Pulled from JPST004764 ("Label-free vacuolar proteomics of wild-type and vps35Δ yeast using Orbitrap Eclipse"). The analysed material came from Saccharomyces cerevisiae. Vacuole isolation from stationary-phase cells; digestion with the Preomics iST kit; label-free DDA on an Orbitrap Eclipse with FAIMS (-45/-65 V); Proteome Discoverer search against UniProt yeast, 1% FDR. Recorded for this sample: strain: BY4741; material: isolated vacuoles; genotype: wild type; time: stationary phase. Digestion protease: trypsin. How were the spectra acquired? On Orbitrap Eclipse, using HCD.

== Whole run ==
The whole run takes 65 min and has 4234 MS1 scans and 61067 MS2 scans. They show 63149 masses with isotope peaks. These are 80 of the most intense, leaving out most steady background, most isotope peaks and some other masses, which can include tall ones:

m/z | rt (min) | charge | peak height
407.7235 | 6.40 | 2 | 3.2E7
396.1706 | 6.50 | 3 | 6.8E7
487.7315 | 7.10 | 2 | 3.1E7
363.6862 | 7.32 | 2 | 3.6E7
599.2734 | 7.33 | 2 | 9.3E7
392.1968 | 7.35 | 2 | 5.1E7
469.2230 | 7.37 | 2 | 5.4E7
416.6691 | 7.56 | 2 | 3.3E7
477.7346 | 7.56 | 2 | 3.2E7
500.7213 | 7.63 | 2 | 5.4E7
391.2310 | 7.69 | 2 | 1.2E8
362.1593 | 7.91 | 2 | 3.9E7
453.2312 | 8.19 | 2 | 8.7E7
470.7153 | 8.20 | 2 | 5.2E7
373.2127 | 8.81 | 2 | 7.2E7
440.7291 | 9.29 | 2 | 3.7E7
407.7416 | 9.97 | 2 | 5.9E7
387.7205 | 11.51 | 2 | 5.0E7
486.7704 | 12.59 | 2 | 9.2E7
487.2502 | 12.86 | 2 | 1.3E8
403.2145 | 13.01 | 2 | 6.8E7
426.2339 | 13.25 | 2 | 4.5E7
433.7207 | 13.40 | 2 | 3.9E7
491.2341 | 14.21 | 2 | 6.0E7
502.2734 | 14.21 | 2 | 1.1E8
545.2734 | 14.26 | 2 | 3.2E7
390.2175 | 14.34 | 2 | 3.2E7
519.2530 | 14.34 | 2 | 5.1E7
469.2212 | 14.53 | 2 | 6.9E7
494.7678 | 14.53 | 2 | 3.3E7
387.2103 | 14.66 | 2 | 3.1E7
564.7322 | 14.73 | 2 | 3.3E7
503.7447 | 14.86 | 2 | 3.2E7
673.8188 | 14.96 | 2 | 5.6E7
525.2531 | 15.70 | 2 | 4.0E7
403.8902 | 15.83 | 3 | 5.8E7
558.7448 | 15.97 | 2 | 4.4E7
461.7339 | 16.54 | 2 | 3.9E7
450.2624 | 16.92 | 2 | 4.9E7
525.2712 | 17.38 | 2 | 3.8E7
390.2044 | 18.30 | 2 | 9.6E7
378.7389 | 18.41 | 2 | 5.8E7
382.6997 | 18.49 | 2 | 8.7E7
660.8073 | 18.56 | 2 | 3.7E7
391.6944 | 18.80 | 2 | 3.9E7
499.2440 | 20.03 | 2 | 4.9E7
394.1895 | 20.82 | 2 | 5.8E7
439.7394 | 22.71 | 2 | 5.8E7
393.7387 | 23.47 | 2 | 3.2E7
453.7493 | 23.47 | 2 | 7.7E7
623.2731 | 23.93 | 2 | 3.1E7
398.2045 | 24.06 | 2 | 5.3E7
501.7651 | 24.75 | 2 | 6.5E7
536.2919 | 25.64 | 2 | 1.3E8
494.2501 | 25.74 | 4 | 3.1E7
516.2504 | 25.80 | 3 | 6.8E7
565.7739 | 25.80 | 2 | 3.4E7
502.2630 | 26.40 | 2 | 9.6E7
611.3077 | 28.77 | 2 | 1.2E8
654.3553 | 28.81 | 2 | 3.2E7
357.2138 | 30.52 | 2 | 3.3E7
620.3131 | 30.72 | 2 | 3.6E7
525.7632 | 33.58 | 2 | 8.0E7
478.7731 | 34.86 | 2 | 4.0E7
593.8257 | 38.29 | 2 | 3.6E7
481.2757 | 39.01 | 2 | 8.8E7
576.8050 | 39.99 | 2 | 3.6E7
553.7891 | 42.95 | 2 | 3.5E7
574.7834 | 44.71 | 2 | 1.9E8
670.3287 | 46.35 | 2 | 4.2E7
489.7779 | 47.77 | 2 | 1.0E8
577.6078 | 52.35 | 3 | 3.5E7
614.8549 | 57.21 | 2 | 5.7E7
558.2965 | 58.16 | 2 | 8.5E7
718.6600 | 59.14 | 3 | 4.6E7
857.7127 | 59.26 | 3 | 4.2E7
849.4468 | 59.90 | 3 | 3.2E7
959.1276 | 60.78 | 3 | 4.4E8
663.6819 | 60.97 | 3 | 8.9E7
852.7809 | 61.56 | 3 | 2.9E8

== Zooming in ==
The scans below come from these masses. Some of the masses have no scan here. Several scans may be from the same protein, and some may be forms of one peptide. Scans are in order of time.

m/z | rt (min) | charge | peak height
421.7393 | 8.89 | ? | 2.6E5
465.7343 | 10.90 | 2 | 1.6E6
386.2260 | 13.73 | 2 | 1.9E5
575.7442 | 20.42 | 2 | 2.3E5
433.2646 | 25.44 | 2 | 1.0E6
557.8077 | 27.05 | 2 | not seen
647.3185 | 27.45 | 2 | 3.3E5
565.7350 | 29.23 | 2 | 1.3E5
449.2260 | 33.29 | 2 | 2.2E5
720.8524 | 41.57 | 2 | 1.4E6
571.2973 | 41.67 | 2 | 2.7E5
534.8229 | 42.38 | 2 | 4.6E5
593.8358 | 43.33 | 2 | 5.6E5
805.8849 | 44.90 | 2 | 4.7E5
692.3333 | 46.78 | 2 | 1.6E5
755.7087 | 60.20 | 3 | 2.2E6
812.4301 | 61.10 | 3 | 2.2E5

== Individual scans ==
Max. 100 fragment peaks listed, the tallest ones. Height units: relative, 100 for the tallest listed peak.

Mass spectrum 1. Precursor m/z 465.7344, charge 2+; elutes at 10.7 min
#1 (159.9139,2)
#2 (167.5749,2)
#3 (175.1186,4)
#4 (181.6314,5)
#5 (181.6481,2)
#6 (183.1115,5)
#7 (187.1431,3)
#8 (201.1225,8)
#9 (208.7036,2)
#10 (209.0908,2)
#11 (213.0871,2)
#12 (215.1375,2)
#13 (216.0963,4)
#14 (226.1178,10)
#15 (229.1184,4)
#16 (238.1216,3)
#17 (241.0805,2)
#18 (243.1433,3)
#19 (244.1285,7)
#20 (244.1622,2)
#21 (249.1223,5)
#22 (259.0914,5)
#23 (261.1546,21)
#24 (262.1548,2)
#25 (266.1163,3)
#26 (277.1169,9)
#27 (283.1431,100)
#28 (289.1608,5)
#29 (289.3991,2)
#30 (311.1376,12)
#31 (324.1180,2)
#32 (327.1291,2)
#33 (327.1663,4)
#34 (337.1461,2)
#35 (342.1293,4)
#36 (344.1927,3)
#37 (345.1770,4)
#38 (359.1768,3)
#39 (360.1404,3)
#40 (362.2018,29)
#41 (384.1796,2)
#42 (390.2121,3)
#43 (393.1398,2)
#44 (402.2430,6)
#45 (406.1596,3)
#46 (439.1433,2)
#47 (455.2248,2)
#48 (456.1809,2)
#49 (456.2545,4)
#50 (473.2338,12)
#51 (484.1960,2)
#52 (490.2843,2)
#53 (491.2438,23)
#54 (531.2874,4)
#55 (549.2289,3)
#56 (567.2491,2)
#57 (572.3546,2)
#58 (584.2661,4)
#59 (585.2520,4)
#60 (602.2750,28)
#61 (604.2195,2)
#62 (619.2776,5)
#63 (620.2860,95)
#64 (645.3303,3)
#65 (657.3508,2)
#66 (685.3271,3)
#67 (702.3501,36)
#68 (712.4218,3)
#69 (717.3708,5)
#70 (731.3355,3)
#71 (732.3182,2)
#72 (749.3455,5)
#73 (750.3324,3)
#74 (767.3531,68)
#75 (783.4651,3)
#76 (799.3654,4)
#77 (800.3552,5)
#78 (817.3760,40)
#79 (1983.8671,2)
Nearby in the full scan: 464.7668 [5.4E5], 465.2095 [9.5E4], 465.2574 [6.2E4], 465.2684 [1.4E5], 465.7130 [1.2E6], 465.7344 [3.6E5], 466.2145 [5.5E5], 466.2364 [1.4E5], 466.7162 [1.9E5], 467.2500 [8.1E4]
Labelled peaks: 175.1186 (y1), 289.1608 (y2), 402.2430 (y3), 531.2874 (y4), 645.3303 (y5), 702.3501 (y6), 817.3760 (y7), 229.1184 (b2), 685.3271 (y6-NH3), 799.3654 (y7-H2O), 800.3552 (y7-NH3), 201.1225 (a2)
Peptide: IDGNEINR
Confidence in the match: near certain, 99%
From: Intermembrane lipid transfer protein VPS13 (VPS13, Q07878)

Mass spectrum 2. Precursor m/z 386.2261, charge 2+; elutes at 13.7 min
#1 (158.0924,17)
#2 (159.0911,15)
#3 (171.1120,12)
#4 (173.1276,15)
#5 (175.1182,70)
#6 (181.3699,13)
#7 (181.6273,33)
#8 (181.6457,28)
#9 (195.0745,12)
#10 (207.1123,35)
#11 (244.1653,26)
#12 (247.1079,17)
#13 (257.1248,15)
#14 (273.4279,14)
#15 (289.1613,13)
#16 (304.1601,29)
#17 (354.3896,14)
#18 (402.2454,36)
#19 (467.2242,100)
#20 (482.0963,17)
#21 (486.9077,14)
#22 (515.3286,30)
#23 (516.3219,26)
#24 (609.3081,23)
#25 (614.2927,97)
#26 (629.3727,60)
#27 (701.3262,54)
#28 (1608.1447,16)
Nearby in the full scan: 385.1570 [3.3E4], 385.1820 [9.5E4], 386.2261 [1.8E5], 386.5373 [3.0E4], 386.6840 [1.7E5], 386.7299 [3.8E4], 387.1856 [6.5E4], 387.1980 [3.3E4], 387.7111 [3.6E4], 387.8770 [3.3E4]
Labelled peaks: 175.1182 (y1), 289.1613 (y2), 402.2454 (y3), 515.3286 (y4), 629.3727 (y5), 257.1248 (b3), 158.0924 (y1-NH3)
Peptide: AANLLNR
Confidence in the match: near certain, 99%
From: Intermembrane lipid transfer protein VPS13 (VPS13, Q07878)

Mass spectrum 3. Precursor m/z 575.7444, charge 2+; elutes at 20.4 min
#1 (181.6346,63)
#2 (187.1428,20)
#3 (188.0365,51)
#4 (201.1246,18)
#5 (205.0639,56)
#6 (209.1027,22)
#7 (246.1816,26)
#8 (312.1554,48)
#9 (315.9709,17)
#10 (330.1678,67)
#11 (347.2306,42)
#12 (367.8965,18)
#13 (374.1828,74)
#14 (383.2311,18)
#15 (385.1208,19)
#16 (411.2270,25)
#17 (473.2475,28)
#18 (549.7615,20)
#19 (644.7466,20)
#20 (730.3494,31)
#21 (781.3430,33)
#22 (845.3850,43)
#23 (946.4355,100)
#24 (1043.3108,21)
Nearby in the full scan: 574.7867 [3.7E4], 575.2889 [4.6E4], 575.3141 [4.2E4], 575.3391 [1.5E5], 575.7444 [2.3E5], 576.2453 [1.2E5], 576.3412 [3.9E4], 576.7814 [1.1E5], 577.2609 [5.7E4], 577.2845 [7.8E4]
Labelled peaks: 374.1828 (y3), 473.2475 (y4), 730.3494 (y6), 845.3850 (y7), 946.4355 (y8), 205.0639 (b2)
Peptide: GM(+15.99)TDEQVHAF
Confidence in the match: near certain, 99%
From: Probable ATP-dependent kinase TDA10 (TDA10, P42938)

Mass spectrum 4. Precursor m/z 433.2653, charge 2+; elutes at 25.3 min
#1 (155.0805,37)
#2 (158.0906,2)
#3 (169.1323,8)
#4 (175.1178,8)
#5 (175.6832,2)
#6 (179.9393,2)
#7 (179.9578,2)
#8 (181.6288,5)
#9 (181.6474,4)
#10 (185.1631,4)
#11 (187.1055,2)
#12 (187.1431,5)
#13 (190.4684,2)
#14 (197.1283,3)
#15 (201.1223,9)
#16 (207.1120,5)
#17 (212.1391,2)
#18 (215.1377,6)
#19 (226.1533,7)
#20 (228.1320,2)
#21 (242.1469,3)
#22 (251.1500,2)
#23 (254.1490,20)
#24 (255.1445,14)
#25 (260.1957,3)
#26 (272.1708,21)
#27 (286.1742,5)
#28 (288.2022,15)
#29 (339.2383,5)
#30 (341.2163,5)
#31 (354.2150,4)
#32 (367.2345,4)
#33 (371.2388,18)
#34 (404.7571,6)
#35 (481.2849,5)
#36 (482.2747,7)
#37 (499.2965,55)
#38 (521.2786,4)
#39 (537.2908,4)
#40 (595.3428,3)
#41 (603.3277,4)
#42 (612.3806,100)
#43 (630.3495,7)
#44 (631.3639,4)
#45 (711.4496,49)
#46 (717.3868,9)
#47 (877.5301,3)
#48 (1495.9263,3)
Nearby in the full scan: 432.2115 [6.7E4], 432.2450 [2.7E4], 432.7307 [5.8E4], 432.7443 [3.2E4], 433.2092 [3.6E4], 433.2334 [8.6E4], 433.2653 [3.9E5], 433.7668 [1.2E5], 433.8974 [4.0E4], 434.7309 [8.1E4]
Labelled peaks: 175.1178 (y1), 272.1708 (y2), 371.2388 (y3), 499.2965 (y4), 612.3806 (y5), 711.4496 (y6), 404.7571 (y7++), 155.0805 (b2), 254.1490 (b3), 367.2345 (b4), 158.0906 (y1-NH3), 255.1445 (y2-NH3), 354.2150 (y3-NH3), 481.2849 (y4-H2O), 482.2747 (y4-NH3), 226.1533 (a3), 339.2383 (a4), 169.1323 (internal PV-CO), 197.1283 (internal PV), 228.1320 (internal QV), 242.1469 (internal LQ), 341.2163 (internal VLQ)
Peptide: GPVLQVPR
Confidence in the match: near certain, 99%
From: Intermembrane lipid transfer protein VPS13 (VPS13, Q07878)

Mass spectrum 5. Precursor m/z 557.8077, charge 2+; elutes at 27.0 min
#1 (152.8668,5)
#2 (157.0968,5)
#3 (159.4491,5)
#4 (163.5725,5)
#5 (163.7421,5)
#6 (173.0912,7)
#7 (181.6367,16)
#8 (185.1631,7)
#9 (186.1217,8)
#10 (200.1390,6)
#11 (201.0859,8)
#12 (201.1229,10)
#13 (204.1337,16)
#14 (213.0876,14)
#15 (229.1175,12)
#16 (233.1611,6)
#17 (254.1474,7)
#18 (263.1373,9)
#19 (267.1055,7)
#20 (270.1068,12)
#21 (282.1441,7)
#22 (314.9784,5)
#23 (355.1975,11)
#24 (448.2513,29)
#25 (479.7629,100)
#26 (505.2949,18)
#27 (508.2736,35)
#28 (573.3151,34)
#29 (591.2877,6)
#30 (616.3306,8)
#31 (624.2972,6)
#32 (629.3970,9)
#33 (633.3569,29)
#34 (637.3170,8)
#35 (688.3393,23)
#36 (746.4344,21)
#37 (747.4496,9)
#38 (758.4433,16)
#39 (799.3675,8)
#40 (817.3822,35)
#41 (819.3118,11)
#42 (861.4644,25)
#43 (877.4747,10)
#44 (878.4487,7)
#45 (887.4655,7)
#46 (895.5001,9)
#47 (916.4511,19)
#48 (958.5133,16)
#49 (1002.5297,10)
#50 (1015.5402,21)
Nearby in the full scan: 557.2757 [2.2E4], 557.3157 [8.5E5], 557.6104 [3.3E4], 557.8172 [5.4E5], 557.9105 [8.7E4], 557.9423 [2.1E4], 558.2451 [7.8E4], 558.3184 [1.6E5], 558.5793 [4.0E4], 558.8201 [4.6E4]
Labelled peaks: 204.1337 (y2), 505.2949 (y5), 633.3569 (y6), 746.4344 (y7), 861.4644 (y8), 958.5133 (y9), 479.7629 (y9++), 1015.5402 (y10), 508.2736 (y10++), 157.0968 (b2), 254.1474 (b3), 186.1217 (y2-H2O), 616.3306 (y6-NH3), 201.1229 (internal DI-CO), 213.0876 (internal PD), 229.1175 (internal DI), 270.1068 (internal GPD)
Peptide: VGPDIQSTIGK
Confidence in the match: near certain, 99%
From: Intermembrane lipid transfer protein VPS13 (VPS13, Q07878)

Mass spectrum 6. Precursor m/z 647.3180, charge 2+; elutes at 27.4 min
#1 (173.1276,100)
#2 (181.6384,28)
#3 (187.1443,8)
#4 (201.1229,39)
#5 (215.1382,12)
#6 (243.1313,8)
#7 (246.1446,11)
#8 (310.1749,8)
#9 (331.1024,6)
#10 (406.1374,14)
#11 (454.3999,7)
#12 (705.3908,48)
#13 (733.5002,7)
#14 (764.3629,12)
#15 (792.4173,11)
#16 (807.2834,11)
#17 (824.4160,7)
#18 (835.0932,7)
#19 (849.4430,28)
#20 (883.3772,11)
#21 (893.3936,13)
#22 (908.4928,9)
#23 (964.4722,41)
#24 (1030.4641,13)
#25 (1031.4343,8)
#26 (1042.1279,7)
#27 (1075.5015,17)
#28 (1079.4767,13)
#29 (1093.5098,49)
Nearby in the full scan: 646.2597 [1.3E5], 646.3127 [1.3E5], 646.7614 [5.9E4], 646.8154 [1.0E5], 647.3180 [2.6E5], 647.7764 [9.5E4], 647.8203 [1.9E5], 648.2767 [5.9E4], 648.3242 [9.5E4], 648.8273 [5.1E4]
Labelled peaks: 310.1749 (y2), 705.3908 (y6), 792.4173 (y7), 849.4430 (y8), 964.4722 (y9), 1093.5098 (y10), 201.1229 (b2), 1075.5015 (y10-H2O), 173.1276 (a2), 215.1382 (internal LE-CO), 243.1313 (internal LE)
Peptide: SLEDGSPNALYK
Confidence in the match: near certain, 99%
From: Intermembrane lipid transfer protein VPS13 (VPS13, Q07878)

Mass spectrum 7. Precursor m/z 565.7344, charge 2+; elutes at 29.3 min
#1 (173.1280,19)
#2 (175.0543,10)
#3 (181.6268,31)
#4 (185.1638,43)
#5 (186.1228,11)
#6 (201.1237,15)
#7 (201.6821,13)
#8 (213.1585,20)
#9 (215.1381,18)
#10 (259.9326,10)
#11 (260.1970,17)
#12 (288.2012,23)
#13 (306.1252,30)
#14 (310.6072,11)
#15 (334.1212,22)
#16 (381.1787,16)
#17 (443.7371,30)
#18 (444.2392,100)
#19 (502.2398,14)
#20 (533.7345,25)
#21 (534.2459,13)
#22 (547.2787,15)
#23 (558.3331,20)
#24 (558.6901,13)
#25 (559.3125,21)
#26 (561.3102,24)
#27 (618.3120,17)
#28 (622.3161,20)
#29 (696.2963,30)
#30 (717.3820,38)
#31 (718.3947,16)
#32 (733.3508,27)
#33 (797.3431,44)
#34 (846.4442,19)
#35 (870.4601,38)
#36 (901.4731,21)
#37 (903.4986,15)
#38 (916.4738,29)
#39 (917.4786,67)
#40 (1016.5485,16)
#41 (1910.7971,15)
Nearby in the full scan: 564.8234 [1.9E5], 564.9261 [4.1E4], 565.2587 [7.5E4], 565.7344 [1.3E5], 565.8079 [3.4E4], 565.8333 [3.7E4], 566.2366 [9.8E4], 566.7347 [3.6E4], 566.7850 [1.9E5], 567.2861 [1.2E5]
Labelled peaks: 381.1787 (y3), 696.2963 (y5), 797.3431 (y6), 334.1212 (b2), 733.3508 (y6-CH4SO), 306.1252 (a2), 533.7345 (precursor-CH4SO++)
Peptide: M(+15.99)WTWESM(+15.99)K
Confidence in the match: very likely, 90%
From: Intermembrane lipid transfer protein VPS13 (VPS13, Q07878)

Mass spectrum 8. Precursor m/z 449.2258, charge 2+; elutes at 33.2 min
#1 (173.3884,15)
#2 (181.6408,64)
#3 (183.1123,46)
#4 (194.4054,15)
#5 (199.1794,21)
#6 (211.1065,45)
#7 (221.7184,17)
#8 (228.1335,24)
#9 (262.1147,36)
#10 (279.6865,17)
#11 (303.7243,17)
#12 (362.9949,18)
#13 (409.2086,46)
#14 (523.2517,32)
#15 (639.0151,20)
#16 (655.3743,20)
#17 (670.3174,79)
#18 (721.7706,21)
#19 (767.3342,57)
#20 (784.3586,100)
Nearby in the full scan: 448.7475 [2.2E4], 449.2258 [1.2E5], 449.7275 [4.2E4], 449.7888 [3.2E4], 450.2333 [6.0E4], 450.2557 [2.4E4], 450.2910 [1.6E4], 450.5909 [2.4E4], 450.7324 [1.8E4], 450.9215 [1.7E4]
Labelled peaks: 409.2086 (y3), 523.2517 (y4), 670.3174 (y5), 784.3586 (y6), 228.1335 (b2), 767.3342 (y6-NH3), 211.1065 (b2-NH3)
Peptide: LNFNFDK
Confidence in the match: near certain, 99%
From: Intermembrane lipid transfer protein VPS13 (VPS13, Q07878)

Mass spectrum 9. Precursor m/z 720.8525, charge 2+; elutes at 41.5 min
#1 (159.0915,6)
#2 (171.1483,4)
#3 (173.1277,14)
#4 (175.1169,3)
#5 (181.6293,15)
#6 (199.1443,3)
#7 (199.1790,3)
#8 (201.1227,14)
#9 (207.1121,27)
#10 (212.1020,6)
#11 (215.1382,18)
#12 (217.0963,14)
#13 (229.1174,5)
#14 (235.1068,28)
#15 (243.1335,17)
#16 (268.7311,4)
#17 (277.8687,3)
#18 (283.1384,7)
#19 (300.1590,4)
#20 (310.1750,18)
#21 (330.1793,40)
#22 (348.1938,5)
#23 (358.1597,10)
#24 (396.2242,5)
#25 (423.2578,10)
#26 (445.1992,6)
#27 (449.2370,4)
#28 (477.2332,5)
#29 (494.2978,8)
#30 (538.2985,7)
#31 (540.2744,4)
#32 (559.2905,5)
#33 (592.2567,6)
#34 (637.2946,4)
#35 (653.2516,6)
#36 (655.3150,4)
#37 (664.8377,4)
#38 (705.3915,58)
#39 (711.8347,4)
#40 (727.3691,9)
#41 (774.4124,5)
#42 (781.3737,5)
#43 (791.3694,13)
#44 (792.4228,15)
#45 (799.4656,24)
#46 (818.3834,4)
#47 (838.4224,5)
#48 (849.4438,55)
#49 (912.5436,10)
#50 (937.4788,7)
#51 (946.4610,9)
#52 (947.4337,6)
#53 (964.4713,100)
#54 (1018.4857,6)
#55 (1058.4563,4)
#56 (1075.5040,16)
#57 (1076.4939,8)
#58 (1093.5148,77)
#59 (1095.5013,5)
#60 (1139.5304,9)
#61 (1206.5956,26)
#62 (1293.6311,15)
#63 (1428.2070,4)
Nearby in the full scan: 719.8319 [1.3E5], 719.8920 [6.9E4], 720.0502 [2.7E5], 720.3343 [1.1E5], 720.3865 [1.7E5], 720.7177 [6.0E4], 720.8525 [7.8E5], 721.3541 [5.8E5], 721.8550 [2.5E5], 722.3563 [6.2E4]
Compared with scan 6, the neutral mass is about 147.07 Da heavier. The peaks in common include scan 6's y2, y6, y7, y8, y9 and y10. Moved by the same mass: scan 6's b2 to 348.1938 (b3 here).
Labelled peaks: 310.1750 (y2), 423.2578 (y3), 494.2978 (y4), 705.3915 (y6), 792.4228 (y7), 849.4438 (y8), 964.4713 (y9), 1093.5148 (y10), 1206.5956 (y11), 1293.6311 (y12), 235.1068 (b2), 348.1938 (b3), 477.2332 (b4), 592.2567 (b5), 774.4124 (y7-H2O), 946.4610 (y9-H2O), 1075.5040 (y10-H2O), 1076.4939 (y10-NH3), 217.0963 (b2-H2O), 330.1793 (b3-H2O), 207.1121 (a2), 449.2370 (a4), 173.1277 (internal SL-CO), 201.1227 (internal SL), 212.1020 (internal PN), 215.1382 (internal LE-CO), 243.1335 (internal LE), 283.1384 (internal PNA), 358.1597 (internal LED), 396.2242 (internal PNAL)
Peptide: FSLEDGSPNALYK
Confidence in the match: near certain, 99%
From: Intermembrane lipid transfer protein VPS13 (VPS13, Q07878)

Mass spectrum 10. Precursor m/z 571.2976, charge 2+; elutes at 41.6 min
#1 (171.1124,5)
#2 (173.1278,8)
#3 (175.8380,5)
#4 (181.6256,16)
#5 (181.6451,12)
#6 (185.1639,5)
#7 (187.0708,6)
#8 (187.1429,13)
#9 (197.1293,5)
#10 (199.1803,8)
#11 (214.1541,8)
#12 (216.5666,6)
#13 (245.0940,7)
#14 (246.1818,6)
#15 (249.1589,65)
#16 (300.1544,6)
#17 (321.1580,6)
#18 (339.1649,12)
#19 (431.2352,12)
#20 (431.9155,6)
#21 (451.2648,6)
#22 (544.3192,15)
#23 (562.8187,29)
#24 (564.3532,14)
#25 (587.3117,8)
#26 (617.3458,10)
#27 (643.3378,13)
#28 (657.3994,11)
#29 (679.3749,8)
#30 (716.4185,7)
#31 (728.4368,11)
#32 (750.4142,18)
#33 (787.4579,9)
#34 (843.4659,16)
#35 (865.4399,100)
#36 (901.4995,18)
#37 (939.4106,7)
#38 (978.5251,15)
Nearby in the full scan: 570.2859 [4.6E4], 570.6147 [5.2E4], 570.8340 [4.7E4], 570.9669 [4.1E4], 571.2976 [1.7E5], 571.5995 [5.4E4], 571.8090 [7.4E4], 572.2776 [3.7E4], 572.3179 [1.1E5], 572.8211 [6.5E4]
Labelled peaks: 451.2648 (y3), 564.3532 (y4), 679.3749 (y5), 750.4142 (y6), 865.4399 (y7), 978.5251 (y8), 321.1580 (y2-NH3), 249.1589 (a2), 187.0708 (internal DA), 300.1544 (internal IDA)
Peptide: YIDADLIYR
Confidence in the match: near certain, 99%
From: Apoptosis-inducing factor 1 (AIF1, P52923)

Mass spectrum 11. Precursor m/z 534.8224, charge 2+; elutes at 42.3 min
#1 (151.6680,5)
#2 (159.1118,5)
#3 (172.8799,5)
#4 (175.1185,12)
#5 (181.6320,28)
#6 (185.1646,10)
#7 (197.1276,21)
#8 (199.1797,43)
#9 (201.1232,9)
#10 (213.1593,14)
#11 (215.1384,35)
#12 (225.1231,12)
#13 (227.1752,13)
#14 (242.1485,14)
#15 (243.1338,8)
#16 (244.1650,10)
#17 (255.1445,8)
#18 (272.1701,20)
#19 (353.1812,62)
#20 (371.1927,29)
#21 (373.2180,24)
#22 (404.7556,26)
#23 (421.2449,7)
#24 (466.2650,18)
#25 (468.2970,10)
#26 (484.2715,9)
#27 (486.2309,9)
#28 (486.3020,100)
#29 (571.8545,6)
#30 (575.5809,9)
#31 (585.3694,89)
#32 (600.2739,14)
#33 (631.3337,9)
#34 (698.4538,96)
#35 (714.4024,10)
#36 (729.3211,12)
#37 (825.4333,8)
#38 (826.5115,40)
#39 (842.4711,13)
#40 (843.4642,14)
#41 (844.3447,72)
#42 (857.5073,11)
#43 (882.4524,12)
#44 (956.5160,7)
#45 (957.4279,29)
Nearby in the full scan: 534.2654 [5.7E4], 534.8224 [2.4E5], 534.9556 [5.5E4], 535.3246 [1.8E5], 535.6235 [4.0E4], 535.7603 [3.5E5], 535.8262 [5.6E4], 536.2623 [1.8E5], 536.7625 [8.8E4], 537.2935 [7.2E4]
Labelled peaks: 175.1185 (y1), 272.1701 (y2), 373.2180 (y3), 486.3020 (y4), 585.3694 (y5), 698.4538 (y6), 826.5115 (y7), 243.1338 (b2), 371.1927 (b3), 484.2715 (b4), 255.1445 (y2-NH3), 404.7556 (y7-H2O++), 225.1231 (b2-H2O), 353.1812 (b3-H2O), 466.2650 (b4-H2O), 215.1384 (a2), 185.1646 (internal LV-CO), 213.1593 (internal LV), 242.1485 (internal LQ)
Peptide: ELQLVLTPR
Confidence in the match: near certain, 99%
From: Intermembrane lipid transfer protein VPS13 (VPS13, Q07878)

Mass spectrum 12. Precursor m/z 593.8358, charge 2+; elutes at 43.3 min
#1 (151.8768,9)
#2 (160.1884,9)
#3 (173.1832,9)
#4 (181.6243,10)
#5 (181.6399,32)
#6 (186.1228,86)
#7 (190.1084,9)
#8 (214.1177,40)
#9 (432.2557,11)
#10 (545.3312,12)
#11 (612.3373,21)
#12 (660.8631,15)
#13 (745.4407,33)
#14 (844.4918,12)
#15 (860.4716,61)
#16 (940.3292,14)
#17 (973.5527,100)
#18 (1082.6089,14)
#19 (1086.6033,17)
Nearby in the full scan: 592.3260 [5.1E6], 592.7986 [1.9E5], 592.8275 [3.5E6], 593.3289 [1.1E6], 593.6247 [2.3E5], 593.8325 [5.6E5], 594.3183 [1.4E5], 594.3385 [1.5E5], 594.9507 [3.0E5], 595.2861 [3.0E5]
Labelled peaks: 745.4407 (y7), 860.4716 (y8), 973.5527 (y9), 214.1177 (b2), 186.1228 (a2)
Peptide: NVLDSGIEVIK
Confidence in the match: very likely, 90%
From: Apoptosis-inducing factor 1 (AIF1, P52923)

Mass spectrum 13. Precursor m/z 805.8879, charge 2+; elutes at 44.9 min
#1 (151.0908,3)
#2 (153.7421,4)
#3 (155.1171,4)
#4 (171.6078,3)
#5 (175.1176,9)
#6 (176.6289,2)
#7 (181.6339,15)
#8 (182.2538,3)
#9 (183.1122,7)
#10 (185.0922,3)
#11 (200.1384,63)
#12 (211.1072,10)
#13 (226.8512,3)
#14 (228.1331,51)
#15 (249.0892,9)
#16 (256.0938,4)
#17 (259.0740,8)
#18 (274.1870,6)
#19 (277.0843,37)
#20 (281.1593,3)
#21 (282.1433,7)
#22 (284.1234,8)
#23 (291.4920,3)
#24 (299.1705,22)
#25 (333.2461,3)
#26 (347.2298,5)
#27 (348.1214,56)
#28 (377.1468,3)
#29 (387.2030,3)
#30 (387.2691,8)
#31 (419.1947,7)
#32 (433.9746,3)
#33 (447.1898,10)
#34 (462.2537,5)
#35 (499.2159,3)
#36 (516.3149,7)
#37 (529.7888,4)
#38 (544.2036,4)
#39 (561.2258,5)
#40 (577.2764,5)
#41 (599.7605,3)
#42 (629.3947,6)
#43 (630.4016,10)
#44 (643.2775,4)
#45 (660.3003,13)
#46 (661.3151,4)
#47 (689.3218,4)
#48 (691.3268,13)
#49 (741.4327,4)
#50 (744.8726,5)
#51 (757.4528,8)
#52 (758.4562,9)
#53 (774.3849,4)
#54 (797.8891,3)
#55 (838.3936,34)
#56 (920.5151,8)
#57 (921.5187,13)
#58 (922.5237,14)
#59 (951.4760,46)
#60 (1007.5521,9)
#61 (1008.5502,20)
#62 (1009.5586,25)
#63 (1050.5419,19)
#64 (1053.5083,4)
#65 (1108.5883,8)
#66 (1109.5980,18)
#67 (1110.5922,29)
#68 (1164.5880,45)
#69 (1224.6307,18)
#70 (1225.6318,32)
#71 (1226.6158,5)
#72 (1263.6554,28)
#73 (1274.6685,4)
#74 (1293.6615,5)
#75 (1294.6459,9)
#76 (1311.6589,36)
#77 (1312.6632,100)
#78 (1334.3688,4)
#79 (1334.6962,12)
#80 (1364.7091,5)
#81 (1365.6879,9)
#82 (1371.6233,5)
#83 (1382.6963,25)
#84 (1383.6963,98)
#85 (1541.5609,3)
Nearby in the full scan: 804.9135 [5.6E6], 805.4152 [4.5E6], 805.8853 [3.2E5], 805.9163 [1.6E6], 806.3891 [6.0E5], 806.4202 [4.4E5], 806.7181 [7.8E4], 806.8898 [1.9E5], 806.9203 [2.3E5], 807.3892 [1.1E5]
Labelled peaks: 347.2298 (y3), 462.2537 (y4), 577.2764 (y5), 691.3268 (y6), 838.3936 (y7), 951.4760 (y8), 1050.5419 (y9), 1164.5880 (y10), 1263.6554 (y11), 1334.6962 (y12), 277.0843 (b2), 348.1214 (b3), 447.1898 (b4), 561.2258 (b5), 660.3003 (b6), 259.0740 (b2-H2O), 284.1234 (b3-CH4SO), 544.2036 (b5-NH3), 643.2775 (b6-NH3), 249.0892 (a2), 419.1947 (a4), 377.1468 (internal FND)
Peptide: M(+15.99)EAVNVIFNDDSIK
Confidence in the match: near certain, 99%
From: Intermembrane lipid transfer protein VPS13 (VPS13, Q07878)

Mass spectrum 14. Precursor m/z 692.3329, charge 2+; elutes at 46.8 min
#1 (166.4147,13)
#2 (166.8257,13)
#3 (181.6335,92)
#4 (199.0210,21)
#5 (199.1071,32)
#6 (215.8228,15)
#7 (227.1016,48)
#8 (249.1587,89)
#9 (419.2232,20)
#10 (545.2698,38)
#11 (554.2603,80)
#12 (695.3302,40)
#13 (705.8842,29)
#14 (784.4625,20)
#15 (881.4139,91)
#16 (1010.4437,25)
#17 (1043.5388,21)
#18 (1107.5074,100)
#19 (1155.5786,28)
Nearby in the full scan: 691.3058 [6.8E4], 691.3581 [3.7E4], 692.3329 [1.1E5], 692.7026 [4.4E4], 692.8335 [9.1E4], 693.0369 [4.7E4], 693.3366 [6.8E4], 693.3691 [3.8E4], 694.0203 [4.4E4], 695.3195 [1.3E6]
Labelled peaks: 419.2232 (y4), 695.3302 (y6), 881.4139 (y7), 1010.4437 (y8), 1107.5074 (y9), 554.2603 (y9++), 249.1587 (a2), 199.1071 (internal PE-CO), 227.1016 (internal PE)
Peptide: YIPEWFETGNK
Confidence in the match: near certain, 99%
From: Probable ATP-dependent kinase TDA10 (TDA10, P42938)

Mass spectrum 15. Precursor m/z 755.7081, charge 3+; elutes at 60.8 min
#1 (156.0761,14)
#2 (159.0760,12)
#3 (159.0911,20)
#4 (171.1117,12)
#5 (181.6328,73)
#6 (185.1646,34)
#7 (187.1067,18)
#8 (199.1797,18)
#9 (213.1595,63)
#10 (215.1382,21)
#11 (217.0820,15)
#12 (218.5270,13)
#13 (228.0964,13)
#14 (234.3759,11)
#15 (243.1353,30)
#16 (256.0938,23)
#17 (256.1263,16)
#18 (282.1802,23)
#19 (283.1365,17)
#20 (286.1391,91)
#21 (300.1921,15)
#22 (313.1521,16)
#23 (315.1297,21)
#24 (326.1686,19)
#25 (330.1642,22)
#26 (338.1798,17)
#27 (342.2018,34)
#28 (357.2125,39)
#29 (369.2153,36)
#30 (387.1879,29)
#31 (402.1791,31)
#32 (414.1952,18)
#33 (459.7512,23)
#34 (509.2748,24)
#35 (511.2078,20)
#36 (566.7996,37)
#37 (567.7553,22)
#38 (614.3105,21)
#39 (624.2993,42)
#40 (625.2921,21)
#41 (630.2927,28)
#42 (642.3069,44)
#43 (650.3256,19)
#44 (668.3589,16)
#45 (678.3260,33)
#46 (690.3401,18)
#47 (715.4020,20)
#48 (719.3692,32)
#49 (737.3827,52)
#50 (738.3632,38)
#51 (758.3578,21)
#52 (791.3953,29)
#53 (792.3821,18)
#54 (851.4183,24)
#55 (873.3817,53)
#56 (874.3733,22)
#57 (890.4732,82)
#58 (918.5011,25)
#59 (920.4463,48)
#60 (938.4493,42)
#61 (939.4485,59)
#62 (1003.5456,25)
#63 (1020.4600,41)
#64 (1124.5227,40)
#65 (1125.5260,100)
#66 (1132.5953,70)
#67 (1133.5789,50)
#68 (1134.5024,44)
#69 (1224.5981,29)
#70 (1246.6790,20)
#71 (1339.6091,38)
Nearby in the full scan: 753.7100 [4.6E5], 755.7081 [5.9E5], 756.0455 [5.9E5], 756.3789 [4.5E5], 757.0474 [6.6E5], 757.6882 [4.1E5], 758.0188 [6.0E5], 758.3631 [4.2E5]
Labelled peaks: 156.0761 (y1), 402.1791 (y3), 630.2927 (y5), 758.3578 (y6), 873.3817 (y7), 1020.4600 (y8), 213.1595 (b2), 890.4732 (b8), 1003.5456 (b9), 1132.5953 (b10), 566.7996 (b10++), 338.1798 (y3-CH4SO), 215.1382 (b4-H2O++), 330.1642 (b6-NH3++), 185.1646 (a2)
Peptide: IVPHNDTLIELFDQDIVM(+15.99)H
Confidence in the match: near certain, 99%
From: Intermembrane lipid transfer protein VPS13 (VPS13, Q07878)

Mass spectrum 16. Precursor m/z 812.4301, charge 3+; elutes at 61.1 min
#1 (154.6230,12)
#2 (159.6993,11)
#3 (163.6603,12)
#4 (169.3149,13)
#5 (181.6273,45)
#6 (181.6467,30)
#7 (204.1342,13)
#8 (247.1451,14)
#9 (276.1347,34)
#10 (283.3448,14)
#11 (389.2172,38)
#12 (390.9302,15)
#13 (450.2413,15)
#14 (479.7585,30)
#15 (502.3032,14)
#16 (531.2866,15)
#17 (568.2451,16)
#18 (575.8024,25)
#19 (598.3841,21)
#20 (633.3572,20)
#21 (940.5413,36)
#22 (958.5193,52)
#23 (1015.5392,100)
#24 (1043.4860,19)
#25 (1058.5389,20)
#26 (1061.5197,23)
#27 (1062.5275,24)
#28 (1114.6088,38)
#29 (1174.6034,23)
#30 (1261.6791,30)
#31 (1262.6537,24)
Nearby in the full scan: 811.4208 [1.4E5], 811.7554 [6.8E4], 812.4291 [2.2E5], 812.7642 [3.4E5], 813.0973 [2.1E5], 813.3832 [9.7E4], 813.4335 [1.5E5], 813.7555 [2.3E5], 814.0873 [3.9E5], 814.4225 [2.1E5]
Against scan 5, the neutral mass is about 1320.67 Da heavier. Shared peaks include scan 5's y2, y6, y9, y9++ and y10.
Labelled peaks: 204.1342 (y2), 633.3572 (y6), 958.5193 (y9), 479.7585 (y9++), 1015.5392 (y10), 1114.6088 (y11), 1261.6791 (y12), 276.1347 (b2), 389.2172 (b3), 502.3032 (b4), 1061.5197 (b9), 1174.6034 (b10), 247.1451 (internal FV), 1062.5275 (b9 13C)
Peptide: FQILSQDTQIFVGPDIQSTIGK
Confidence in the match: very likely, 90%
From: Intermembrane lipid transfer protein VPS13 (VPS13, Q07878)

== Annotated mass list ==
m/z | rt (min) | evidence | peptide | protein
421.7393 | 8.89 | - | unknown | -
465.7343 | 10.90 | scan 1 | IDGNEINR | VPS13
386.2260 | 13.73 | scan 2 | AANLLNR | VPS13
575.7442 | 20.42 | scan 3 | GM(+15.99)TDEQVHAF | TDA10
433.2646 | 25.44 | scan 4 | GPVLQVPR | VPS13
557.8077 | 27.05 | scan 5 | VGPDIQSTIGK | VPS13
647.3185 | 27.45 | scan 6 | SLEDGSPNALYK | VPS13
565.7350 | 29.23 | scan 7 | M(+15.99)WTWESM(+15.99)K | VPS13
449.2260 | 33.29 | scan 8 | LNFNFDK | VPS13
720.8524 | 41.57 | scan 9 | FSLEDGSPNALYK | VPS13
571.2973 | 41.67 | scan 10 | YIDADLIYR | AIF1
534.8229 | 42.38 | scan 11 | ELQLVLTPR | VPS13
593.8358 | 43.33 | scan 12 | NVLDSGIEVIK | AIF1
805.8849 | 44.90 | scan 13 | M(+15.99)EAVNVIFNDDSIK | VPS13
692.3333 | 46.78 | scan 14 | YIPEWFETGNK | TDA10
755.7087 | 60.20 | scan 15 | IVPHNDTLIELFDQDIVM(+15.99)H | VPS13
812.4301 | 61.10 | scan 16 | FQILSQDTQIFVGPDIQSTIGK | VPS13

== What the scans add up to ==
- Scans 1, 2, 4, 5, 6, 7, 8, 9, 11, 13, 15 and 16: 12 peptides of Intermembrane lipid transfer protein VPS13 (VPS13, Q07878). These scans cover residues 6-12, 360-367, 501-508, 563-575, 746-753, 759-780, 932-938, 995-1013, 1016-1024 and 1070-1083 of its 3144 residues.
- Scans 3 and 14: 2 peptides of Probable ATP-dependent kinase TDA10 (TDA10, P42938). These scans cover residues 19-29 and 235-244 of its 290 residues.
- Scans 10 and 12: 2 peptides of Apoptosis-inducing factor 1 (AIF1, P52923). These scans cover residues 67-77 and 231-239 of its 378 residues.